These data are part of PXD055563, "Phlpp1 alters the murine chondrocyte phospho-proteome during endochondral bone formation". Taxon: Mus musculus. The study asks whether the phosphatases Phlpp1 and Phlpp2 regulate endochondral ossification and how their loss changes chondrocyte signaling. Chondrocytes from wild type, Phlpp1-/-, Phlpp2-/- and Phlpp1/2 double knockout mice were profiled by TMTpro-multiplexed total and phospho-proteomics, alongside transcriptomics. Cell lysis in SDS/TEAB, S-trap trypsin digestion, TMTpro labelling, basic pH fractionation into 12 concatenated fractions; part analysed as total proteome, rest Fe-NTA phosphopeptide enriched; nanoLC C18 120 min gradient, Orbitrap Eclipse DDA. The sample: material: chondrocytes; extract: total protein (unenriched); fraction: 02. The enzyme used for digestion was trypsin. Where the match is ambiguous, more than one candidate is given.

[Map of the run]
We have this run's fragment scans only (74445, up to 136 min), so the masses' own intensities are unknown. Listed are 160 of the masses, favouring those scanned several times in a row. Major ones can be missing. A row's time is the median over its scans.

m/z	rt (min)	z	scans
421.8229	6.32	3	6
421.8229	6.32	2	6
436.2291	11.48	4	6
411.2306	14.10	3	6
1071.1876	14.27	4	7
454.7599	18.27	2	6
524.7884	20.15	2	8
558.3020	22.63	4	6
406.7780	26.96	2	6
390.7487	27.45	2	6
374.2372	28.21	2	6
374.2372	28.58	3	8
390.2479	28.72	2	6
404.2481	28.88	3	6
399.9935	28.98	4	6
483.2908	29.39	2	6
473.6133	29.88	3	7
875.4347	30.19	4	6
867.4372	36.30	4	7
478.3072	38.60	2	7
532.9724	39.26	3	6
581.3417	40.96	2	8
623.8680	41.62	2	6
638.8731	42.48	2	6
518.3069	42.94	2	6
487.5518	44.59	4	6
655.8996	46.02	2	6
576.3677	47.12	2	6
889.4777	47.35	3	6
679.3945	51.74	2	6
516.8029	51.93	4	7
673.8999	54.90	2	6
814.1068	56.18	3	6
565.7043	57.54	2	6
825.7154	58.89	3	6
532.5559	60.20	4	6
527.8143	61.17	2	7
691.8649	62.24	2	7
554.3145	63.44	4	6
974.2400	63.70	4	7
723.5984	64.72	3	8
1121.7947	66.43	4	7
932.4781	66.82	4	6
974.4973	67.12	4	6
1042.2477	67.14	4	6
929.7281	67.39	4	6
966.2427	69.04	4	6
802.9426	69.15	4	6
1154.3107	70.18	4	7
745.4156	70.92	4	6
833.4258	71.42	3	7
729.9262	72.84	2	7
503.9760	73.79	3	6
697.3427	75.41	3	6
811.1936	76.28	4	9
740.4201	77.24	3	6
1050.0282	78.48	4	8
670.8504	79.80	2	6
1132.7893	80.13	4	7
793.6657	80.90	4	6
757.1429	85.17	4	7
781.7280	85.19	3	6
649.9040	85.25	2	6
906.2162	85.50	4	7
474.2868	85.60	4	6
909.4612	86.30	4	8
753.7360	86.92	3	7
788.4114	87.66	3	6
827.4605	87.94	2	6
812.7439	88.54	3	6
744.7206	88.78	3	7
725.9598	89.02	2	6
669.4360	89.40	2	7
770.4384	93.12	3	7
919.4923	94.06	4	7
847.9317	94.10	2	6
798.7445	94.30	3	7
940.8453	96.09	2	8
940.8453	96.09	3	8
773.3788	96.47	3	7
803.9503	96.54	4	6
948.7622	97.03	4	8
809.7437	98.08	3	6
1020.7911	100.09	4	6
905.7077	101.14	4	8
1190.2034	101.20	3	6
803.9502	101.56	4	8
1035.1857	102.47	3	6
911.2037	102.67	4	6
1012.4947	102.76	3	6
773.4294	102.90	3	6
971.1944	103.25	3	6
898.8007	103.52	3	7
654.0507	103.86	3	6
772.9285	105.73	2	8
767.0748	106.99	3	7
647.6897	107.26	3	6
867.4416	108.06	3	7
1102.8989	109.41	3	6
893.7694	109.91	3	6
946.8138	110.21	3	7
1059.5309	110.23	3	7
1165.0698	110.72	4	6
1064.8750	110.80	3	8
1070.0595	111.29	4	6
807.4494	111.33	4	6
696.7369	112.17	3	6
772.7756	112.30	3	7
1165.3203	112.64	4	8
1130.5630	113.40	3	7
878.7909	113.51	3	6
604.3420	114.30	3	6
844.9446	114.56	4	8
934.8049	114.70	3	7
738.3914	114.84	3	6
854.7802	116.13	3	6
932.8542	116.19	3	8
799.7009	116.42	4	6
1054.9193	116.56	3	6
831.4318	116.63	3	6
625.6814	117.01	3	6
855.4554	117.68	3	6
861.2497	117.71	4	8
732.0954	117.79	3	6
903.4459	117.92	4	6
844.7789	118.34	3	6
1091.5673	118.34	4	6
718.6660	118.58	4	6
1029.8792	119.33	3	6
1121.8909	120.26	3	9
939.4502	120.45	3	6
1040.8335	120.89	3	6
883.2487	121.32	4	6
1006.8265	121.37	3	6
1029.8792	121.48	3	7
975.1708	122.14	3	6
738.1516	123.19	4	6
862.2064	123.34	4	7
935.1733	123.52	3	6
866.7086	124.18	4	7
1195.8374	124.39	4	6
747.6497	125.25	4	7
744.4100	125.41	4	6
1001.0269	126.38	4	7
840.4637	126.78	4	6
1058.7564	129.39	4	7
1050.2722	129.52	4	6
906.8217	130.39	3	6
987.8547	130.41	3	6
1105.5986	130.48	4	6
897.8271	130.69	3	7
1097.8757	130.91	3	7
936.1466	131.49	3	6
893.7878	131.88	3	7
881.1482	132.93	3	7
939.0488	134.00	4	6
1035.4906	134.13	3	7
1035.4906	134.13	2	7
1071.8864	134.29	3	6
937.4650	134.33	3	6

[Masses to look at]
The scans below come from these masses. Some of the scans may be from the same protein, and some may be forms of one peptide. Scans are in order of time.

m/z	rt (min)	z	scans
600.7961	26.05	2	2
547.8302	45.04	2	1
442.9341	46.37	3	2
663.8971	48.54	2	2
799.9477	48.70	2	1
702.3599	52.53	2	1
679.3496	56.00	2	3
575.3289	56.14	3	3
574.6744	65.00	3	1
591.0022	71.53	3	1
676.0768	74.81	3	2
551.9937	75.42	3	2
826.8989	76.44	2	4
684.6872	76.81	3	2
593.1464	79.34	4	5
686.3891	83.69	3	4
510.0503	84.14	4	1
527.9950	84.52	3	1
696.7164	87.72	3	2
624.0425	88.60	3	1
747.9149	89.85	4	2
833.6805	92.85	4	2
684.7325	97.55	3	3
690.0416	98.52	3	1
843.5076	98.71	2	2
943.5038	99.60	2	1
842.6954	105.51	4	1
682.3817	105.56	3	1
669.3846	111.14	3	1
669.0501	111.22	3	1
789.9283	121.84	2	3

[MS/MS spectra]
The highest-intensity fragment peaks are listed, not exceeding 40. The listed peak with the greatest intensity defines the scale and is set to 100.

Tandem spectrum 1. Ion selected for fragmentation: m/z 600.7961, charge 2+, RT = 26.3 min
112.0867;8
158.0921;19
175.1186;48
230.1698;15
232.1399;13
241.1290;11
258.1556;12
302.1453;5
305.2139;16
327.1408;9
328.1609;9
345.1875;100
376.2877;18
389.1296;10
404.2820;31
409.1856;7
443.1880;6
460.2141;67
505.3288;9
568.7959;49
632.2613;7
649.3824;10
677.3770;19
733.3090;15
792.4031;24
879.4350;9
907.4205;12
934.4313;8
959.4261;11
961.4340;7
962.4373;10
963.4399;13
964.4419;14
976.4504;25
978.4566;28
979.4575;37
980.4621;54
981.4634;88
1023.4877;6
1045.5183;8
Candidate: [TMTpro]-VTGDDSM[Oxidation]R
Reliability: 99%
From: Filamin-A (Flna, Q8BTM8)
Peak annotations:
* 175.1186 = y1
* 409.1856 = y3
* 404.2820 = b1
* 505.3288 = b2
* 677.3770 = b4
* 792.4031 = b5
* 879.4350 = b6
* 158.0921 = y1-NH3
* 258.1556 = y2-CH4SO
* 345.1875 = y3-CH4SO
* 460.2141 = y4-CH4SO
* 632.2613 = y6-CH4SO
* 733.3090 = y7-CH4SO
* 376.2877 = a1
* 649.3824 = a4
* 568.7959 = precursor-CH4SO^2+
* 389.1296 = internal TGDD
* 112.0867 = imm R-NH3
* 305.2139 = whole tag

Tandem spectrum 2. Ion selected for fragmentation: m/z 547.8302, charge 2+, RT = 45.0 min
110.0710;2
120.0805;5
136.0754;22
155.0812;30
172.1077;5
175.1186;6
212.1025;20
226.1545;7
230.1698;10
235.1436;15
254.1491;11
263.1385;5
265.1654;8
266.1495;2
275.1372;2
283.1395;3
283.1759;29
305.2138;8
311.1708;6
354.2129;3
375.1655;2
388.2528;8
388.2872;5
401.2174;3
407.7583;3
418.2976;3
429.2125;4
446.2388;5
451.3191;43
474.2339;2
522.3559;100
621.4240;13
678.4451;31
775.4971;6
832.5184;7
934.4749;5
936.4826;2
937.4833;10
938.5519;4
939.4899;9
Candidate: VYGPGVAK[TMTpro]
Reliability: 99%
From: Filamin-A (Flna, Q8BTM8)
Peak annotations:
* 451.3191 = y1
* 522.3559 = y2
* 621.4240 = y3
* 678.4451 = y4
* 775.4971 = y5
* 388.2528 = y5^2+
* 832.5184 = y6
* 263.1385 = b2
* 474.2339 = b5
* 235.1436 = a2
* 446.2388 = a5
* 155.0812 = internal GP
* 212.1025 = internal GPG
* 254.1491 = internal PGV
* 311.1708 = internal GPGV
* 375.1655 = internal YGPG
* 136.0754 = imm Y
* 305.2138 = whole tag

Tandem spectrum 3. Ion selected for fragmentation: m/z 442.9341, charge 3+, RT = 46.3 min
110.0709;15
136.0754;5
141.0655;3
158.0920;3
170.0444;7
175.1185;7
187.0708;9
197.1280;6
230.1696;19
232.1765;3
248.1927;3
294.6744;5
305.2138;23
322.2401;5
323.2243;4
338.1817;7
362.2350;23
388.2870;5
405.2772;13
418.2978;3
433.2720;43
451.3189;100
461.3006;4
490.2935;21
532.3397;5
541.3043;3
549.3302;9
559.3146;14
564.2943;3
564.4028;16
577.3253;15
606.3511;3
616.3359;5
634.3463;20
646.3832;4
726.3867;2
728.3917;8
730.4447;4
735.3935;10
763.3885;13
Candidate: [TMTpro]-GAGSGELK[TMTpro]
Reliability: 99%
From: Filamin-A (Flna, Q8BTM8) (or a close relative)
Peak annotations:
* 451.3189 = y1
* 564.4028 = y2
* 362.2350 = b1
* 433.2720 = b2
* 490.2935 = b3
* 577.3253 = b4
* 634.3463 = b5
* 763.3885 = b6
* 559.3146 = b4-H2O
* 616.3359 = b5-H2O
* 405.2772 = a2
* 549.3302 = a4
* 606.3511 = a5
* 735.3935 = a6
* 187.0708 = internal GE
* 305.2138 = whole tag

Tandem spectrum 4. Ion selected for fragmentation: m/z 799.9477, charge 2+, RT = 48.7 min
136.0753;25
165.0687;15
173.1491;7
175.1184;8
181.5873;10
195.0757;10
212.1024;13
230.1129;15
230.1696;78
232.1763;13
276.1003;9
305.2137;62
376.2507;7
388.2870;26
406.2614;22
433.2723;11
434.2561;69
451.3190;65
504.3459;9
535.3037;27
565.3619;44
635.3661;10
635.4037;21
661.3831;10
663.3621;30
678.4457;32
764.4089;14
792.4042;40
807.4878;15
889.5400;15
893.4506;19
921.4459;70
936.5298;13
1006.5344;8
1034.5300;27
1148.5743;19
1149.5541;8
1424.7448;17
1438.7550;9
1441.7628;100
Candidate: [TMTpro]-ETQEELNK[TMTpro]
Reliability: 99%
From: Golgin subfamily A member 5 (Golga5, Q9QYE6)
Peak annotations:
* 451.3190 = y1
* 565.3619 = y2
* 678.4457 = y3
* 807.4878 = y4
* 936.5298 = y5
* 434.2561 = b1
* 535.3037 = b2
* 663.3621 = b3
* 792.4042 = b4
* 921.4459 = b5
* 1034.5300 = b6
* 1148.5743 = b7
* 406.2614 = a1
* 635.3661 = a3
* 764.4089 = a4
* 893.4506 = a5
* 1006.5344 = a6
* 212.1024 = internal TQ-H2O
* 230.1129 = internal TQ
* 305.2137 = whole tag

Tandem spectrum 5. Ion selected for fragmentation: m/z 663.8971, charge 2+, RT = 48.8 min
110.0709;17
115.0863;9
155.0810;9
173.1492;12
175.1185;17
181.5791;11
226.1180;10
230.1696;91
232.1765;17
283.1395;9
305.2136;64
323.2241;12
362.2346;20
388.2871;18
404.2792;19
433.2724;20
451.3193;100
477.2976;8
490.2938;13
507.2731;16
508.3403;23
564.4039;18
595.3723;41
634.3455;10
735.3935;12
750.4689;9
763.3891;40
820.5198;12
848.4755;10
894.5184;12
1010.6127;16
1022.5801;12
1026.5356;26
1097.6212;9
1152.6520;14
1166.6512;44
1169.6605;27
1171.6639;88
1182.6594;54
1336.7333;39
Same neutral mass as scan 3, in a different charge state, but 2 min later. Recurring here: that scan's b1, b2, b3, b5, b6, y1 and y2.
Candidate: [TMTpro]-GAGSGELK[TMTpro]
Reliability: 99%
From: Filamin-A (Flna, Q8BTM8) (or a close relative)
Peak annotations:
* 451.3193 = y1
* 564.4039 = y2
* 750.4689 = y4
* 894.5184 = y6
* 362.2346 = b1
* 433.2724 = b2
* 490.2938 = b3
* 634.3455 = b5
* 763.3891 = b6
* 735.3935 = a6
* 305.2136 = whole tag

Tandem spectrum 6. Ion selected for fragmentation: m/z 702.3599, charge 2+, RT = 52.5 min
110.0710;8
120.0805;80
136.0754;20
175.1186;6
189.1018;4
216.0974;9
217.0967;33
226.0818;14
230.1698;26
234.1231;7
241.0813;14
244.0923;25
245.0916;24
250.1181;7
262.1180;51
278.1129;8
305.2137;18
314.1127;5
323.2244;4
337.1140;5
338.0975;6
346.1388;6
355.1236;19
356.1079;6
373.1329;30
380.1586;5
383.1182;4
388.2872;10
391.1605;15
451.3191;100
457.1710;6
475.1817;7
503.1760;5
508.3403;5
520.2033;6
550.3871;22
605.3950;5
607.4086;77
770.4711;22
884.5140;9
Candidate: FNEENYGVK[TMTpro]
Reliability: 99%
From: Ataxin-2-like protein (Atxn2l, Q7TQH0)
Peak annotations:
* 451.3191 = y1
* 550.3871 = y2
* 607.4086 = y3
* 770.4711 = y4
* 884.5140 = y5
* 262.1180 = b2
* 391.1605 = b3
* 520.2033 = b4
* 245.0916 = b2-NH3
* 503.1760 = b4-NH3
* 234.1231 = a2
* 216.0974 = internal NE-CO
* 226.0818 = internal NE-H2O
* 244.0923 = internal NE
* 250.1181 = internal NY-CO
* 278.1129 = internal NY
* 355.1236 = internal NEE-H2O
* 373.1329 = internal NEE
* 120.0805 = imm F
* 136.0754 = imm Y
* 305.2137 = whole tag

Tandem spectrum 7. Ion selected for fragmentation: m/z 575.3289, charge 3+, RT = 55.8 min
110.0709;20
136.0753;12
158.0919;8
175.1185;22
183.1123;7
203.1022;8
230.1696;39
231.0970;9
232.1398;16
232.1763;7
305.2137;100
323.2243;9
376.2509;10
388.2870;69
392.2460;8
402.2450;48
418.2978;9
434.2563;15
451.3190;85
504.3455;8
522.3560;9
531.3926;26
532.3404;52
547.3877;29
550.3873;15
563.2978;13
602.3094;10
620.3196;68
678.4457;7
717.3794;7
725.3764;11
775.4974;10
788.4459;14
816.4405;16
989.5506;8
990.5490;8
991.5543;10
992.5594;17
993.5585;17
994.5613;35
Candidate: [TMTpro]-EEGPVTEQVK[TMTpro]
Reliability: 99%
From: Ataxin-2-like protein (Atxn2l, Q7TQH0)
Peak annotations:
* 451.3190 = y1
* 550.3873 = y2
* 678.4457 = y3
* 434.2563 = b1
* 563.2978 = b2
* 620.3196 = b3
* 717.3794 = b4
* 816.4405 = b5
* 602.3094 = b3-H2O
* 788.4459 = a5
* 305.2137 = whole tag

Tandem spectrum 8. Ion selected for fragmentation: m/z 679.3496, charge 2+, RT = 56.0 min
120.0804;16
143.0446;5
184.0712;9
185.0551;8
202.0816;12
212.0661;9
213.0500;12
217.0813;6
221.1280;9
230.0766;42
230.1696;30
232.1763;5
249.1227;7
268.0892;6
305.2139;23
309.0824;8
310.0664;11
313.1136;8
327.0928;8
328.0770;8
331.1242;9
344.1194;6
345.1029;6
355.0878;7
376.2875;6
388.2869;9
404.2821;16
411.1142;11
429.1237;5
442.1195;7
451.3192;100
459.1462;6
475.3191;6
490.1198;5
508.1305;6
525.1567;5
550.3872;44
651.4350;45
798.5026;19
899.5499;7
Candidate: NDNDTFTVK[TMTpro]
Reliability: 99%
From: Filamin-A (Flna, Q8BTM8) (or a close relative)
Peak annotations:
* 451.3192 = y1
* 550.3872 = y2
* 651.4350 = y3
* 798.5026 = y4
* 899.5499 = y5
* 230.0766 = b2
* 344.1194 = b3
* 459.1462 = b4
* 212.0661 = b2-H2O
* 213.0500 = b2-NH3
* 327.0928 = b3-NH3
* 442.1195 = b4-NH3
* 202.0816 = a2
* 217.0813 = internal DT
* 221.1280 = internal TF-CO
* 249.1227 = internal TF
* 313.1136 = internal NDT-H2O
* 331.1242 = internal NDT
* 345.1029 = internal DND
* 120.0804 = imm F
* 305.2139 = whole tag

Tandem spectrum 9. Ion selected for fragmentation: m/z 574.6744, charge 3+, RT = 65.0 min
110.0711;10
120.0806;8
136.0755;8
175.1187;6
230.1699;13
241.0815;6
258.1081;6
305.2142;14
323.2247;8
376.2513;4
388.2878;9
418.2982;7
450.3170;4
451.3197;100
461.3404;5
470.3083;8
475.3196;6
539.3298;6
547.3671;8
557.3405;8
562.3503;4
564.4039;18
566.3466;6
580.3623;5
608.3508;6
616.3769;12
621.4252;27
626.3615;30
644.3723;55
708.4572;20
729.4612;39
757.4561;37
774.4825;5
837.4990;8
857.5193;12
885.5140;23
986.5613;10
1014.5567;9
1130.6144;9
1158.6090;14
Candidate: RLTVSSLQESGLK[TMTpro]
Reliability: 99%
From: Filamin-A (Flna, Q8BTM8)
Peak annotations:
* 451.3197 = y1
* 564.4039 = y2
* 621.4252 = y3
* 708.4572 = y4
* 837.4990 = y5
* 470.3083 = b4
* 557.3405 = b5
* 644.3723 = b6
* 757.4561 = b7
* 885.5140 = b8
* 1014.5567 = b9
* 1158.6090 = b11
* 539.3298 = b5-H2O
* 626.3615 = b6-H2O
* 616.3769 = a6
* 729.4612 = a7
* 857.5193 = a8
* 986.5613 = a9
* 1130.6144 = a11
* 258.1081 = internal QE
* 305.2142 = whole tag

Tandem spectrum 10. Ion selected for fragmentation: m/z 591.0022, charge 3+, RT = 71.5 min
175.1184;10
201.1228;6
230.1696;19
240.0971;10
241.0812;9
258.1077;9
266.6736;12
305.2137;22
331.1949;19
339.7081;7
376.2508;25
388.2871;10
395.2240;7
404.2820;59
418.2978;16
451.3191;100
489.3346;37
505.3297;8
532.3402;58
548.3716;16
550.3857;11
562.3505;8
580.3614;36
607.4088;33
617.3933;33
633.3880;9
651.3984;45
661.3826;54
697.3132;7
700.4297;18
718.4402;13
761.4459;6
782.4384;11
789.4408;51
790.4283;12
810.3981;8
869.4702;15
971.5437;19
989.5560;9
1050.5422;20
Candidate: [TMTpro]-VQEQLSMAEK[TMTpro]
Reliability: 99%
From: Leucine zipper transcription factor-like protein 1 (Lztfl1, Q9JHQ5)
Peak annotations:
* 451.3191 = y1
* 580.3614 = y2
* 651.3984 = y3
* 782.4384 = y4
* 869.4702 = y5
* 404.2820 = b1
* 532.3402 = b2
* 661.3826 = b3
* 789.4408 = b4
* 989.5560 = b6
* 562.3505 = y2-H2O
* 971.5437 = b6-H2O
* 633.3880 = a3
* 761.4459 = a4
* 201.1228 = internal LS
* 240.0971 = internal QE-H2O
* 258.1077 = internal QE
* 305.2137 = whole tag

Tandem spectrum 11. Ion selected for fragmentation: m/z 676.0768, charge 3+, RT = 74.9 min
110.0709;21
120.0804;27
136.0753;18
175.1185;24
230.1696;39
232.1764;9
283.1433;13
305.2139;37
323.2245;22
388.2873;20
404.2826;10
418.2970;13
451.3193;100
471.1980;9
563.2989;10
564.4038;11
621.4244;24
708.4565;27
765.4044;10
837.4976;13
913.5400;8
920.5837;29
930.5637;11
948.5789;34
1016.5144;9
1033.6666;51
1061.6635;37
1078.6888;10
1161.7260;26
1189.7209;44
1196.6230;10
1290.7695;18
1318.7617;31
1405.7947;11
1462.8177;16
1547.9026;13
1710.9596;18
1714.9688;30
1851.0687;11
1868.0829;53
Against scan 9, the neutral mass is about 304.21 Da heavier. Shared peaks include that scan's y1, y2, y3, y4 and y5. Shifted by that mass: scan 9's b6 to 948.5789, b7 to 1061.6635, b8 to 1189.7209, b9 to 1318.7617, b11 to 1462.8177.
Candidate: [TMTpro]-RLTVSSLQESGLK[TMTpro]
Reliability: 98%
From: Filamin-A (Flna, Q8BTM8)
Peak annotations:
* 451.3193 = y1
* 564.4038 = y2
* 621.4244 = y3
* 708.4565 = y4
* 837.4976 = y5
* 948.5789 = b6
* 1061.6635 = b7
* 1189.7209 = b8
* 1318.7617 = b9
* 1405.7947 = b10
* 1462.8177 = b11
* 1547.9026 = y12-H2O
* 930.5637 = b6-H2O
* 920.5837 = a6
* 1033.6666 = a7
* 1161.7260 = a8
* 1290.7695 = a9
* 305.2139 = whole tag

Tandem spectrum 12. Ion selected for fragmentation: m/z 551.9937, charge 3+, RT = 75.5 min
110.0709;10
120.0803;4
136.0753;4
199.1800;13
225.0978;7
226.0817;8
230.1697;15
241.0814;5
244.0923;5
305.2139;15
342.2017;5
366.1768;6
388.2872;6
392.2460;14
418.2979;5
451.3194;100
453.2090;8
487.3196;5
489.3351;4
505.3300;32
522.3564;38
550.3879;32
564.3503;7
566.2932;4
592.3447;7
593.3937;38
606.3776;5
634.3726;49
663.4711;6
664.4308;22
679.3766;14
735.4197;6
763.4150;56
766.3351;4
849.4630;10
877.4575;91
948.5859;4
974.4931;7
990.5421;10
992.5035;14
Candidate: [TMTpro]-SLEENLAAAK[TMTpro]
Reliability: 99%
From: Leucine zipper transcription factor-like protein 1 (Lztfl1, Q9JHQ5)
Peak annotations:
* 451.3194 = y1
* 522.3564 = y2
* 593.3937 = y3
* 664.4308 = y4
* 392.2460 = b1
* 505.3300 = b2
* 634.3726 = b3
* 763.4150 = b4
* 877.4575 = b5
* 990.5421 = b6
* 487.3196 = b2-H2O
* 606.3776 = a3
* 735.4197 = a4
* 849.4630 = a5
* 226.0817 = internal EN-H2O
* 244.0923 = internal EN
* 305.2139 = whole tag

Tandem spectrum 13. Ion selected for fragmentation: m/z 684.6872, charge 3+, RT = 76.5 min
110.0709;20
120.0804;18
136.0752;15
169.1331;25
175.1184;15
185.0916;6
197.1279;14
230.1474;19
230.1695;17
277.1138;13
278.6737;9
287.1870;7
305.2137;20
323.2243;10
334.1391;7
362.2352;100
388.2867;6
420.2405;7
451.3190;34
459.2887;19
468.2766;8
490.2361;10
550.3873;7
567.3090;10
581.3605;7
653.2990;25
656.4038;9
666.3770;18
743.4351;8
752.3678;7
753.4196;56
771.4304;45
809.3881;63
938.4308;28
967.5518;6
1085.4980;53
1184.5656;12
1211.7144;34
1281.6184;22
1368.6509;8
Candidate: [TMTpro]-GPPQSPVFEGVYNNSR
Reliability: 99%
From: Ataxin-2-like protein (Atxn2l, Q7TQH0)
Peak annotations:
* 175.1184 = y1
* 490.2361 = y4
* 653.2990 = y5
* 752.3678 = y6
* 809.3881 = y7
* 938.4308 = y8
* 1085.4980 = y9
* 1184.5656 = y10
* 1281.6184 = y11
* 1368.6509 = y12
* 362.2352 = b1
* 459.2887 = b2
* 771.4304 = b5
* 967.5518 = b7
* 753.4196 = b5-H2O
* 743.4351 = a5
* 169.1331 = internal PV-CO
* 185.0916 = internal SP
* 197.1279 = internal PV
* 334.1391 = internal FEG
* 120.0804 = imm F
* 136.0752 = imm Y
* 305.2137 = whole tag

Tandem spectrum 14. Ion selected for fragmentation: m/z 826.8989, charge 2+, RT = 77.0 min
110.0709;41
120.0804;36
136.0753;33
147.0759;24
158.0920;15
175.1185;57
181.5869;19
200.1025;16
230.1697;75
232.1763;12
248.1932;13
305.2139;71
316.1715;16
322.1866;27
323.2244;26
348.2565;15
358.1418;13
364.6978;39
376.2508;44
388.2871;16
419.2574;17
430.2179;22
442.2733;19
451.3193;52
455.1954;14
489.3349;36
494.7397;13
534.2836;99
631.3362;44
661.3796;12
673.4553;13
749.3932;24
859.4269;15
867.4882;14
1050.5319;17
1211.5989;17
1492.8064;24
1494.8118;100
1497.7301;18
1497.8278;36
Candidate: unidentified

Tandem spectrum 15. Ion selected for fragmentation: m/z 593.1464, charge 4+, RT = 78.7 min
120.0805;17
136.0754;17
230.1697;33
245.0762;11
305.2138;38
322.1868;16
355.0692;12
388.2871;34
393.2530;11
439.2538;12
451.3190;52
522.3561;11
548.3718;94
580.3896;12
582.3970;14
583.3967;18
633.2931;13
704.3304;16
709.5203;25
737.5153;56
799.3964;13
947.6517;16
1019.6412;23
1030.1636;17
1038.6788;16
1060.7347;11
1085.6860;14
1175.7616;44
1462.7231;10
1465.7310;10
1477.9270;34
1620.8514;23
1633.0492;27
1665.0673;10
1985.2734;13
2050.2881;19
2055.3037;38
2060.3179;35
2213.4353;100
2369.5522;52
Candidate: [TMTpro]-K[TMTpro]PIIDITK[TMTpro]PK[TMTpro]
Reliability: 99%
From: Leucine zipper transcription factor-like protein 1 (Lztfl1, Q9JHQ5)
Peak annotations:
* 451.3190 = y1
* 548.3718 = y2
* 1633.0492 = y9
* 737.5153 = b1
* 947.6517 = b3
* 1060.7347 = b4
* 1175.7616 = b5
* 522.3561 = b4-NH3^2+
* 709.5203 = a1
* 2369.5522 = precursor
* 439.2538 = internal PIID
* 305.2138 = whole tag

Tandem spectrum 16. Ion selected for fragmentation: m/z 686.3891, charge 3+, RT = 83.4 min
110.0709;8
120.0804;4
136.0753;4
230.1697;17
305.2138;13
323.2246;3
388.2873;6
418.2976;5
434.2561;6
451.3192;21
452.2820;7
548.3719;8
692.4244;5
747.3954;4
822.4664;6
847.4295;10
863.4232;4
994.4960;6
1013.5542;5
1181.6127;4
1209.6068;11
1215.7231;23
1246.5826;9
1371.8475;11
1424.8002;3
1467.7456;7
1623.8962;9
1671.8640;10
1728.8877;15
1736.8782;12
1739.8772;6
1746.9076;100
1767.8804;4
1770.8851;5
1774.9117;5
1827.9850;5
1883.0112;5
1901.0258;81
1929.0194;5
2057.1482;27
Candidate: [TMTpro]-EAGAGGLAIAVEGPSK[TMTpro] with a sodium ion in place of a proton (+21.982 Da) (unlocalised)
Reliability: 40%
Not ruled out: anything else (60%)
From: Filamin-A (Flna, Q8BTM8), if the peptide is right
Peak annotations:
* 451.3192 = y1
* 692.4244 = y4
* 1013.5542 = y7
* 1424.8002 = y12
* 1623.8962 = y15
* 434.2561 = b1
* 747.3954 = b6
* 2057.1482 = precursor
* 305.2138 = whole tag

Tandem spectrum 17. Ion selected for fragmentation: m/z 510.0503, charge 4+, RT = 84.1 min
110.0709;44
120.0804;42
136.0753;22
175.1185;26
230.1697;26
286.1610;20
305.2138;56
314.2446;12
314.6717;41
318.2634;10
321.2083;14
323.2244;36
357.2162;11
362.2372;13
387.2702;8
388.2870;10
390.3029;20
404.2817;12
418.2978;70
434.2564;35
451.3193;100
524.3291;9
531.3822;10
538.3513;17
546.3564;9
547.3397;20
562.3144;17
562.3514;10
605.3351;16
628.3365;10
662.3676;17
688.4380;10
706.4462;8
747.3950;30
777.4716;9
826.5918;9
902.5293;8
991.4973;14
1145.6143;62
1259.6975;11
Candidate: [TMTpro]-EAGAGGLAIAVEGPSK[TMTpro] picked at isotope +2
Reliability: 70%
Not ruled out: anything else (30%)
From: Filamin-A (Flna, Q8BTM8), if the peptide is right
Peak annotations:
* 451.3193 = y1
* 538.3513 = y2
* 434.2564 = b1
* 562.3144 = b3
* 747.3950 = b6
* 902.5293 = y6-H2O
* 305.2138 = whole tag

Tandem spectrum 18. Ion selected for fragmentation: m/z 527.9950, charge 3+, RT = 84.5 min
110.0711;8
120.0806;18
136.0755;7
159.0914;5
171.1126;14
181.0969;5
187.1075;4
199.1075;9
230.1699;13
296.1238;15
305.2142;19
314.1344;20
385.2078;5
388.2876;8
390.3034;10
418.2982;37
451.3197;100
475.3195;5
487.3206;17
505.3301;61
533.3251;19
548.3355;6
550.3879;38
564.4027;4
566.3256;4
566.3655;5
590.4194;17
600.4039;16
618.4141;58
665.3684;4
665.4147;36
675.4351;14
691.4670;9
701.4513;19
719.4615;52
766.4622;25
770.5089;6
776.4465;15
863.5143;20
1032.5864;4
Candidate: [TMTpro]-LSLTPTDVK[TMTpro]
Reliability: 99%
From: Ataxin-2-like protein (Atxn2l, Q7TQH0)
Peak annotations:
* 451.3197 = y1
* 550.3879 = y2
* 665.4147 = y3
* 766.4622 = y4
* 863.5143 = y5
* 418.2982 = b1
* 505.3301 = b2
* 618.4141 = b3
* 719.4615 = b4
* 1032.5864 = b7
* 487.3206 = b2-H2O
* 600.4039 = b3-H2O
* 701.4513 = b4-H2O
* 390.3034 = a1
* 590.4194 = a3
* 691.4670 = a4
* 171.1126 = internal TP-CO
* 181.0969 = internal TP-H2O
* 199.1075 = internal TP
* 296.1238 = internal PTD-H2O
* 314.1344 = internal PTD
* 305.2142 = whole tag

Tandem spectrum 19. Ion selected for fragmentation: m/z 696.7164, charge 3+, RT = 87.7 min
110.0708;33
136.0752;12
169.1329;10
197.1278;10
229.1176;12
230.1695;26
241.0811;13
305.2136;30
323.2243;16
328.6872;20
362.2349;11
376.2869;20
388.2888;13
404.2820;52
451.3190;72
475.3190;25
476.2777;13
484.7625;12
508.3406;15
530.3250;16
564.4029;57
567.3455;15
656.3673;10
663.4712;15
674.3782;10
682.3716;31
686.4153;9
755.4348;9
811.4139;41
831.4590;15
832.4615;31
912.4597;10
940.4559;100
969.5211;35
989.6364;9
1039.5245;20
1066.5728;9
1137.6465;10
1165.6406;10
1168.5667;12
Candidate: [TMTpro]-VYDEEVEEQVLK[TMTpro]
Reliability: 99%
From: WASH complex subunit 2 (Washc2, Q6PGL7)
Peak annotations:
* 451.3190 = y1
* 564.4029 = y2
* 663.4712 = y3
* 404.2820 = b1
* 567.3455 = b2
* 682.3716 = b3
* 811.4139 = b4
* 940.4559 = b5
* 1039.5245 = b6
* 1168.5667 = b7
* 376.2869 = a1
* 912.4597 = a5
* 229.1176 = internal EV
* 136.0752 = imm Y
* 305.2136 = whole tag

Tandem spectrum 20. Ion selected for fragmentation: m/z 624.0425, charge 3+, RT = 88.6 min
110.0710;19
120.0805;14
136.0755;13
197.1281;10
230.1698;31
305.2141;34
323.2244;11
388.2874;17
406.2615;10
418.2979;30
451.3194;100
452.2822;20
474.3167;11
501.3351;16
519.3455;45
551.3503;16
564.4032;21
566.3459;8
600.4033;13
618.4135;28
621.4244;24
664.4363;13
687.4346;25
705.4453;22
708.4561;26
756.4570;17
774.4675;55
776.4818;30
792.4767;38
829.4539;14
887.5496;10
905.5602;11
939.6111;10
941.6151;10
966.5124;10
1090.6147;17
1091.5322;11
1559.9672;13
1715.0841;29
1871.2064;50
Relative to scan 9, this peptide measures about 148.10 Da heavier. The peaks in common include that scan's y1, y2, y3 and y4. Shifted by that mass: that scan's b4 to 618.4135 (b3 here), b5 to 705.4453 (b4 here), b6 to 792.4767 (b5 here), b7 to 905.5602 (b6 here).
Candidate: [TMTpro]-LTVSSLQESGLK[TMTpro]
Reliability: 99%
From: Filamin-A (Flna, Q8BTM8)
Peak annotations:
* 451.3194 = y1
* 564.4032 = y2
* 621.4244 = y3
* 708.4561 = y4
* 418.2979 = b1
* 519.3455 = b2
* 618.4135 = b3
* 705.4453 = b4
* 792.4767 = b5
* 905.5602 = b6
* 501.3351 = b2-H2O
* 600.4033 = b3-H2O
* 687.4346 = b4-H2O
* 774.4675 = b5-H2O
* 887.5496 = b6-H2O
* 305.2141 = whole tag

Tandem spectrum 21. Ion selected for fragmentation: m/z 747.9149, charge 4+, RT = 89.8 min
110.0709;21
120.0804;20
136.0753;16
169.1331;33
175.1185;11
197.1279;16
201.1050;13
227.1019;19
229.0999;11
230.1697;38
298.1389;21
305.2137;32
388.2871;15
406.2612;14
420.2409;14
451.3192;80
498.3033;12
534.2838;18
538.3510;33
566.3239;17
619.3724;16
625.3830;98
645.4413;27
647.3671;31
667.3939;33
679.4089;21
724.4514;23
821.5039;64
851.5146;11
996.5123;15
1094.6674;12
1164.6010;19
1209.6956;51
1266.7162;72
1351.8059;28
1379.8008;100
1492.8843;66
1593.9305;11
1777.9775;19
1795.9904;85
Candidate: [TMTpro]-EK[TMTpro]EVDGLLTSDPMGSPVSSK[TMTpro]
Reliability: 99%
From: Ataxin-2-like protein (Atxn2l, Q7TQH0)
Peak annotations:
* 451.3192 = y1
* 538.3510 = y2
* 625.3830 = y3
* 724.4514 = y4
* 821.5039 = y5
* 498.3033 = b3^2+
* 1094.6674 = b4
* 1209.6956 = b5
* 1266.7162 = b6
* 1379.8008 = b7
* 1492.8843 = b8
* 1593.9305 = b9
* 1795.9904 = b11
* 1777.9775 = b11-H2O
* 406.2612 = a1
* 1351.8059 = a7
* 169.1331 = internal PV-CO
* 197.1279 = internal PV
* 201.1050 = internal PM-CO
* 229.0999 = internal PM
* 305.2137 = whole tag

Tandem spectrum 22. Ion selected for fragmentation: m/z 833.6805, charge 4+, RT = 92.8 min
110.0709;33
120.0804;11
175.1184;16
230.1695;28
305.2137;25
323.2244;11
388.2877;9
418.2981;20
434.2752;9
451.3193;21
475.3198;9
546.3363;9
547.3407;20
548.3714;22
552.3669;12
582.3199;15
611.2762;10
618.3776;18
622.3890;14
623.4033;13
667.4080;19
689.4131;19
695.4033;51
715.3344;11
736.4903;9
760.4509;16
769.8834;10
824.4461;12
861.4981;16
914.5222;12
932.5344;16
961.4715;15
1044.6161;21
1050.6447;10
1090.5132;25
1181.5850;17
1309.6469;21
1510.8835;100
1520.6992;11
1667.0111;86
Candidate: [TMTpro]-GLFSDEEDSEDLFSSQSSSK[TMTpro]PK[TMTpro]
Reliability: 60%
Not ruled out: anything else (40%)
From: WASH complex subunit 2 (Washc2, Q6PGL7), if the peptide is right
Peak annotations:
* 451.3193 = y1
* 548.3714 = y2
* 475.3198 = b2
* 622.3890 = b3
* 824.4461 = b5
* 120.0804 = imm F
* 305.2137 = whole tag
Apparently also in the isolation window: [TMTpro]-YGGLHFSDQVEVFSPPGSDR (3+), giving y1 175.1184, b3 582.3199, b4 695.4033, y7 715.3344, y9 961.4715, y10 1090.5132, b8 1181.5850, b9 1309.6469

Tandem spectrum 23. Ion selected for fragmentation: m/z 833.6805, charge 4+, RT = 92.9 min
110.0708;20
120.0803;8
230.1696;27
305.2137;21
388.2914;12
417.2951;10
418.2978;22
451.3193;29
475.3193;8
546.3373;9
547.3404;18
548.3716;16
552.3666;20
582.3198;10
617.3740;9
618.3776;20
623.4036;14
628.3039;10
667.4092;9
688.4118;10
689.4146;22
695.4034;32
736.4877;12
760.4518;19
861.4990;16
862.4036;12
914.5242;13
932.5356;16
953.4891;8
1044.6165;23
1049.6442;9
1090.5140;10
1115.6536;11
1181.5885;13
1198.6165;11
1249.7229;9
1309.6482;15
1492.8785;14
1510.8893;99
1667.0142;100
Candidate: [TMTpro]-GLFSDEEDSEDLFSSQSSSK[TMTpro]PK[TMTpro]
Reliability: 60%
Not ruled out: anything else (40%)
From: WASH complex subunit 2 (Washc2, Q6PGL7), if the peptide is right
Peak annotations:
* 451.3193 = y1
* 548.3716 = y2
* 475.3193 = b2
* 953.4891 = b6
* 1181.5885 = y16-NH3^2+
* 120.0803 = imm F
* 305.2137 = whole tag
Apparently also in the isolation window: [TMTpro]-YGGLHFSDQVEVFSPPGSDR (3+), giving b3 582.3198, y6 628.3039, b4 695.4034, y8 862.4036, y10 1090.5140, b9 1309.6482

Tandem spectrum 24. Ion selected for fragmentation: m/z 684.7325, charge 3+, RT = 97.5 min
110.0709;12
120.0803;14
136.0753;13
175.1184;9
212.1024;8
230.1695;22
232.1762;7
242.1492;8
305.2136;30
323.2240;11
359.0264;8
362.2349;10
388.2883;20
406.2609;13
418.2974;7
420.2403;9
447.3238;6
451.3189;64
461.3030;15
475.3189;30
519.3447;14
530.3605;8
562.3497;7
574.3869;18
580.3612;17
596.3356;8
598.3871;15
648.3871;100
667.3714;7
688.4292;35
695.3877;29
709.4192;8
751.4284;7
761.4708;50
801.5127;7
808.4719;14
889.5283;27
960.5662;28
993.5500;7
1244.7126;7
Candidate: [TMTpro]-TIEIQAVNALDEK[TMTpro]
Reliability: 99%
From: Leucine zipper transcription factor-like protein 1 (Lztfl1, Q9JHQ5)
Peak annotations:
* 451.3189 = y1
* 580.3612 = y2
* 695.3877 = y3
* 808.4719 = y4
* 993.5500 = y6
* 406.2609 = b1
* 519.3447 = b2
* 648.3871 = b3
* 761.4708 = b4
* 889.5283 = b5
* 960.5662 = b6
* 1244.7126 = b9
* 562.3497 = y2-H2O
* 242.1492 = internal IQ
* 305.2136 = whole tag

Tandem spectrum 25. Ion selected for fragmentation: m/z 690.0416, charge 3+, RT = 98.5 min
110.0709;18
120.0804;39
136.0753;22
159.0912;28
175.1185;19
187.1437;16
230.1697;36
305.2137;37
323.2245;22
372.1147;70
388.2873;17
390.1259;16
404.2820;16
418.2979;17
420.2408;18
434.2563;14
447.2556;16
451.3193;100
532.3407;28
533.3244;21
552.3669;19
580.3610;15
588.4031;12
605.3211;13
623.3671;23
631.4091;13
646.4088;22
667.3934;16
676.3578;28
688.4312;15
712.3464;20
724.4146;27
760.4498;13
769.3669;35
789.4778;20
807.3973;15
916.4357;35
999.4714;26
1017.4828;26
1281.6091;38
Candidate: [TMTpro]-EYDGFTITITGDK[TMTpro]
Reliability: 99%
From: Tetratricopeptide repeat domain 13 (Ttc13, A0A1L1SSC7)
Peak annotations:
* 451.3193 = y1
* 623.3671 = y3
* 724.4146 = y4
* 434.2563 = b1
* 712.3464 = b3
* 769.3669 = b4
* 916.4357 = b5
* 1017.4828 = b6
* 999.4714 = b6-H2O
* 120.0804 = imm F
* 136.0753 = imm Y
* 305.2137 = whole tag

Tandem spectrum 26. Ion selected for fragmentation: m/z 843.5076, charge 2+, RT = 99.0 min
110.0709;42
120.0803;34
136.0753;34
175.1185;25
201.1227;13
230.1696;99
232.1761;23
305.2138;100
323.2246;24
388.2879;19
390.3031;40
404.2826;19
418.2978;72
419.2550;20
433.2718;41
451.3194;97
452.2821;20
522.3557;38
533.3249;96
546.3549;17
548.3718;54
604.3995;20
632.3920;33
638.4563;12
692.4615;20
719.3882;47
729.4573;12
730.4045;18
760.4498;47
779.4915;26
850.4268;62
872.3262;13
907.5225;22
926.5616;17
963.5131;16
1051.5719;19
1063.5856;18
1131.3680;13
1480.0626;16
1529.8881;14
Candidate: [TMTpro]-LDVQFSGLAK[TMTpro]
Reliability: 99%
From: Filamin-A (Flna, Q8BTM8)
Peak annotations:
* 451.3194 = y1
* 522.3557 = y2
* 692.4615 = y4
* 779.4915 = y5
* 926.5616 = y6
* 418.2978 = b1
* 533.3249 = b2
* 632.3920 = b3
* 760.4498 = b4
* 907.5225 = b5
* 1051.5719 = b7
* 390.3031 = a1
* 604.3995 = a3
* 120.0803 = imm F
* 305.2138 = whole tag

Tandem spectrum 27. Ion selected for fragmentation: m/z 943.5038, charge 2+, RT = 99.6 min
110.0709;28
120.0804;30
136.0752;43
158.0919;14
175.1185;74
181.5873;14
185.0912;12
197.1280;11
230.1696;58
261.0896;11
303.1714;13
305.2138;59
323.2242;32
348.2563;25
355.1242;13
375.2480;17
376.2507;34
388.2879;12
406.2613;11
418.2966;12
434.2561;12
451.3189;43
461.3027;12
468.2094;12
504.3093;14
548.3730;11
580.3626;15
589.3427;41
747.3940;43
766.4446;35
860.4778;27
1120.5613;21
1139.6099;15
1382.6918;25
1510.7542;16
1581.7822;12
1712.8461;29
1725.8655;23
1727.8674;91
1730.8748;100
Candidate: [TMTpro]-AQGGELMEYTTILR
Reliability: 90%
From: Leucine-rich repeats and immunoglobulin-like domains protein 3 (Lrig3, Q6P1C6)
Peak annotations:
* 175.1185 = y1
* 766.4446 = y6
* 1139.6099 = y9
* 1382.6918 = y12
* 1510.7542 = y13
* 376.2507 = b1
* 504.3093 = b2
* 747.3940 = b5
* 860.4778 = b6
* 1120.5613 = b8
* 158.0919 = y1-NH3
* 1581.7822 = b12-NH3
* 348.2563 = a1
* 136.0752 = imm Y
* 305.2138 = whole tag

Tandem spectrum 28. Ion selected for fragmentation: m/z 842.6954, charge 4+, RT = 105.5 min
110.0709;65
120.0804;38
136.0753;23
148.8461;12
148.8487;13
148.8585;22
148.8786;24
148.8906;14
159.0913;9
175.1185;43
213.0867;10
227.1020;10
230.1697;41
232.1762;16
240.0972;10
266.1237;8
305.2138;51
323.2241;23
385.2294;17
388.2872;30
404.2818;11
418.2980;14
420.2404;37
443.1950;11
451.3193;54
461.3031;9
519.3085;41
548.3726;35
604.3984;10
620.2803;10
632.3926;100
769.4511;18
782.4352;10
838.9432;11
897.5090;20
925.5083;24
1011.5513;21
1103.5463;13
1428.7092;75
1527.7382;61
Candidate: [TMTpro]-DVLHQNFEGYK[TMTpro]PEVQELIC[Carbamidomethyl]VADR
Reliability: 90%
From: Tetratricopeptide repeat domain 13 (Ttc13, A0A1L1SSC7)
Peak annotations:
* 175.1185 = y1
* 620.2803 = y5
* 1103.5463 = y9
* 1428.7092 = y12
* 420.2404 = b1
* 519.3085 = b2
* 632.3926 = b3
* 769.4511 = b4
* 385.2294 = b4^2+
* 897.5090 = b5
* 1011.5513 = b6
* 604.3984 = a3
* 227.1020 = internal PE
* 266.1237 = internal HQ
* 782.4352 = internal EGYK[TMTpro]
* 110.0709 = imm H
* 120.0804 = imm F
* 136.0753 = imm Y
* 305.2138 = whole tag

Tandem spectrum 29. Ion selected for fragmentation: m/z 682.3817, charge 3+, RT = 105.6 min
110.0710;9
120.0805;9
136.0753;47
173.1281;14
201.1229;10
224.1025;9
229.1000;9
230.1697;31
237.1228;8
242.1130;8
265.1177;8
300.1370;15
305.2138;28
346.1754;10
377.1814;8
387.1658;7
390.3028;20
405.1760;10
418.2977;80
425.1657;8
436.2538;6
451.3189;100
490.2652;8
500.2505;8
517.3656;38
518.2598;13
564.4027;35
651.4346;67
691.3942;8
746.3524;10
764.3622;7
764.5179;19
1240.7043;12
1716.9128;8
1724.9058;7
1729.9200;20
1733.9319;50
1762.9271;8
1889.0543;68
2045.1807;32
Candidate: VTYTPMAPGSYLISIK[TMTpro]
Reliability: 90%
From: Filamin-A (Flna, Q8BTM8)
Peak annotations:
* 451.3189 = y1
* 564.4027 = y2
* 651.4346 = y3
* 764.5179 = y4
* 201.1229 = b2
* 764.3622 = b7
* 346.1754 = b3-H2O
* 746.3524 = b7-H2O
* 173.1281 = a2
* 224.1025 = internal PGS-H2O
* 242.1130 = internal PGS
* 300.1370 = internal PMA
* 405.1760 = internal PGSY
* 518.2598 = internal PGSYL
* 136.0753 = imm Y
* 305.2138 = whole tag

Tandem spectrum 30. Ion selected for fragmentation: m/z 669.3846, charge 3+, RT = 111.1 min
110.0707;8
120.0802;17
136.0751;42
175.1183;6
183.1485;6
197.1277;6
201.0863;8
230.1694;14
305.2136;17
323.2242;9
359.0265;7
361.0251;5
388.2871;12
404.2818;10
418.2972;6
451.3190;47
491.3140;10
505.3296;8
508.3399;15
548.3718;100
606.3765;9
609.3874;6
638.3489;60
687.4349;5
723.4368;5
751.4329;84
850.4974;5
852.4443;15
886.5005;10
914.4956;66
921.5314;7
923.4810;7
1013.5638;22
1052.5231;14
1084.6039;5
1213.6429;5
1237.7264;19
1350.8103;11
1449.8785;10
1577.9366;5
Candidate: [TMTpro]-SVM[Oxidation]LYVAEMIPK[TMTpro] picked at isotope +1
Reliability: 99%
From: Signal recognition particle 19 kDa protein (Srp19, Q9D7A6)
Peak annotations:
* 451.3190 = y1
* 548.3718 = y2
* 921.5314 = y5
* 491.3140 = b2
* 638.3489 = b3
* 751.4329 = b4
* 914.4956 = b5
* 1013.5638 = b6
* 1084.6039 = b7
* 1213.6429 = b8
* 687.4349 = b4-CH4SO
* 850.4974 = b5-CH4SO
* 723.4368 = a4
* 886.5005 = a5
* 201.0863 = internal AE
* 136.0751 = imm Y
* 305.2136 = whole tag

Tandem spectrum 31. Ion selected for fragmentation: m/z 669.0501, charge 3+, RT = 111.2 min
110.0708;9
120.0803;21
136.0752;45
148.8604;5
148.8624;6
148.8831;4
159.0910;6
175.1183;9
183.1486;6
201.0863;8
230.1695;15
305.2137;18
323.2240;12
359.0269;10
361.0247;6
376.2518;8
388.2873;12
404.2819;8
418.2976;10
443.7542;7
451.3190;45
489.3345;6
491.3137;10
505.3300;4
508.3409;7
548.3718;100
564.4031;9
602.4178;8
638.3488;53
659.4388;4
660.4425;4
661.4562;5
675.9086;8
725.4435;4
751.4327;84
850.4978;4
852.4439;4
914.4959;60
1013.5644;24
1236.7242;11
Candidate: [TMTpro]-SVM[Oxidation]LYVAEMIPK[TMTpro]
Reliability: 99%
From: Signal recognition particle 19 kDa protein (Srp19, Q9D7A6)
Peak annotations:
* 451.3190 = y1
* 548.3718 = y2
* 661.4562 = y3
* 491.3137 = b2
* 638.3488 = b3
* 751.4327 = b4
* 914.4959 = b5
* 1013.5644 = b6
* 850.4978 = b5-CH4SO
* 201.0863 = internal AE
* 136.0752 = imm Y
* 305.2137 = whole tag

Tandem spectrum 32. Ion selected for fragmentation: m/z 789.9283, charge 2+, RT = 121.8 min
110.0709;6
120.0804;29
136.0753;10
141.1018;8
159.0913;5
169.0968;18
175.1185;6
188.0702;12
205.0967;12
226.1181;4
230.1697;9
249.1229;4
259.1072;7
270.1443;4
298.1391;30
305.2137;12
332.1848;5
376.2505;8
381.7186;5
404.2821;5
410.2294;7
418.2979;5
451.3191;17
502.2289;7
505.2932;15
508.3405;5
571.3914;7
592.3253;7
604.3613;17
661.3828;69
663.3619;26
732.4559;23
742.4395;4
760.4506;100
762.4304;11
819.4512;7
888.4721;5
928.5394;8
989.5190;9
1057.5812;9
Candidate: [TMTpro]-AEVGVPAEFGIW
Reliability: 99%
From: Filamin-A (Flna, Q8BTM8)
Peak annotations:
* 205.0967 = y1
* 376.2505 = b1
* 505.2932 = b2
* 604.3613 = b3
* 661.3828 = b4
* 760.4506 = b5
* 928.5394 = b7
* 1057.5812 = b8
* 742.4395 = b5-H2O
* 732.4559 = a5
* 141.1018 = internal PA-CO
* 169.0968 = internal PA
* 298.1391 = internal PAE
* 502.2289 = internal PAEFG
* 120.0804 = imm F
* 159.0913 = imm W
* 305.2137 = whole tag

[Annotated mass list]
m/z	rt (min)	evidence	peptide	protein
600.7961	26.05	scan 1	[TMTpro]-VTGDDSM[Oxidation]R	Flna
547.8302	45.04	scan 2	VYGPGVAK[TMTpro]	Flna
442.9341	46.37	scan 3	[TMTpro]-GAGSGELK[TMTpro]	Flna (or a close relative)
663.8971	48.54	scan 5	[TMTpro]-GAGSGELK[TMTpro]	Flna (or a close relative)
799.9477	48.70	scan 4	[TMTpro]-ETQEELNK[TMTpro]	Golga5
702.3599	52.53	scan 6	FNEENYGVK[TMTpro]	Atxn2l
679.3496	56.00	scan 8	NDNDTFTVK[TMTpro]	Flna (or a close relative)
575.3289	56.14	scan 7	[TMTpro]-EEGPVTEQVK[TMTpro]	Atxn2l
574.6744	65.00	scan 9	RLTVSSLQESGLK[TMTpro]	Flna
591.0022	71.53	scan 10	[TMTpro]-VQEQLSMAEK[TMTpro]	Lztfl1
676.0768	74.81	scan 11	[TMTpro]-RLTVSSLQESGLK[TMTpro]	Flna
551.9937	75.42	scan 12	[TMTpro]-SLEENLAAAK[TMTpro]	Lztfl1
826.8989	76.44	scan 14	unknown	-
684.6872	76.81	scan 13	[TMTpro]-GPPQSPVFEGVYNNSR	Atxn2l
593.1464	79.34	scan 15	[TMTpro]-K[TMTpro]PIIDITK[TMTpro]PK[TMTpro]	Lztfl1
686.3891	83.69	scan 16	[TMTpro]-EAGAGGLAIAVEGPSK[TMTpro] with a sodium ion in place of a proton (+21.982 Da); the site is not settled (only a guess)	Flna, if the peptide is right
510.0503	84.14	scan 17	[TMTpro]-EAGAGGLAIAVEGPSK[TMTpro] picked at isotope +2 (uncertain)	Flna, if the peptide is right
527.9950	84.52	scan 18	[TMTpro]-LSLTPTDVK[TMTpro]	Atxn2l
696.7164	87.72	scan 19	[TMTpro]-VYDEEVEEQVLK[TMTpro]	Washc2
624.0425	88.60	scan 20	[TMTpro]-LTVSSLQESGLK[TMTpro]	Flna
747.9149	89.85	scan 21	[TMTpro]-EK[TMTpro]EVDGLLTSDPMGSPVSSK[TMTpro]	Atxn2l
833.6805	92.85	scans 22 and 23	[TMTpro]-GLFSDEEDSEDLFSSQSSSK[TMTpro]PK[TMTpro] (uncertain)	Washc2, if the peptide is right
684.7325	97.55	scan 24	[TMTpro]-TIEIQAVNALDEK[TMTpro]	Lztfl1
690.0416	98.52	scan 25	[TMTpro]-EYDGFTITITGDK[TMTpro]	Ttc13
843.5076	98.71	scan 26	[TMTpro]-LDVQFSGLAK[TMTpro]	Flna
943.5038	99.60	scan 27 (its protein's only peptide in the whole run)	[TMTpro]-AQGGELMEYTTILR	Lrig3 (rests on one peptide)
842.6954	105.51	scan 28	[TMTpro]-DVLHQNFEGYK[TMTpro]PEVQELIC[Carbamidomethyl]VADR	Ttc13
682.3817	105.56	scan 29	VTYTPMAPGSYLISIK[TMTpro]	Flna
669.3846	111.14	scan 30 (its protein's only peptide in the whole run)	[TMTpro]-SVM[Oxidation]LYVAEMIPK[TMTpro] picked at isotope +1	Srp19 (rests on one peptide)
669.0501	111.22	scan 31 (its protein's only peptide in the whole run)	[TMTpro]-SVM[Oxidation]LYVAEMIPK[TMTpro]	Srp19 (rests on one peptide)
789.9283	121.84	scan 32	[TMTpro]-AEVGVPAEFGIW	Flna

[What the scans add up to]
- Scans 1, 2, 3, 5, 8, 9, 11, 20, 26, 29 and 32: 9 peptides of Filamin-A (Flna, Q8BTM8). These scans cover residues 509-516, 774-781, 829-837, 907-916, 1952-1959, 2251-2262, 2334-2346 and 2485-2500 of its 2647 residues. 2 of the peptides could also come from a close relative. Scans 16 and 17 may belong here too.
- Scans 6, 7, 13, 18 and 21: 5 peptides of Ataxin-2-like protein (Atxn2l, Q7TQH0). These scans cover residues 105-120, 257-265, 502-510, 583-602 and 649-658 of its 1049 residues.
- Scans 10, 12, 15 and 24: 4 peptides of Leucine zipper transcription factor-like protein 1 (Lztfl1, Q9JHQ5). These scans cover residues 128-137, 170-182, 235-244 and 250-259 of its 299 residues.
- Scans 25 and 28: 2 peptides of Tetratricopeptide repeat domain 13 (Ttc13, A0A1L1SSC7). These scans cover residues 472-494 and 670-682 of its 844 residues.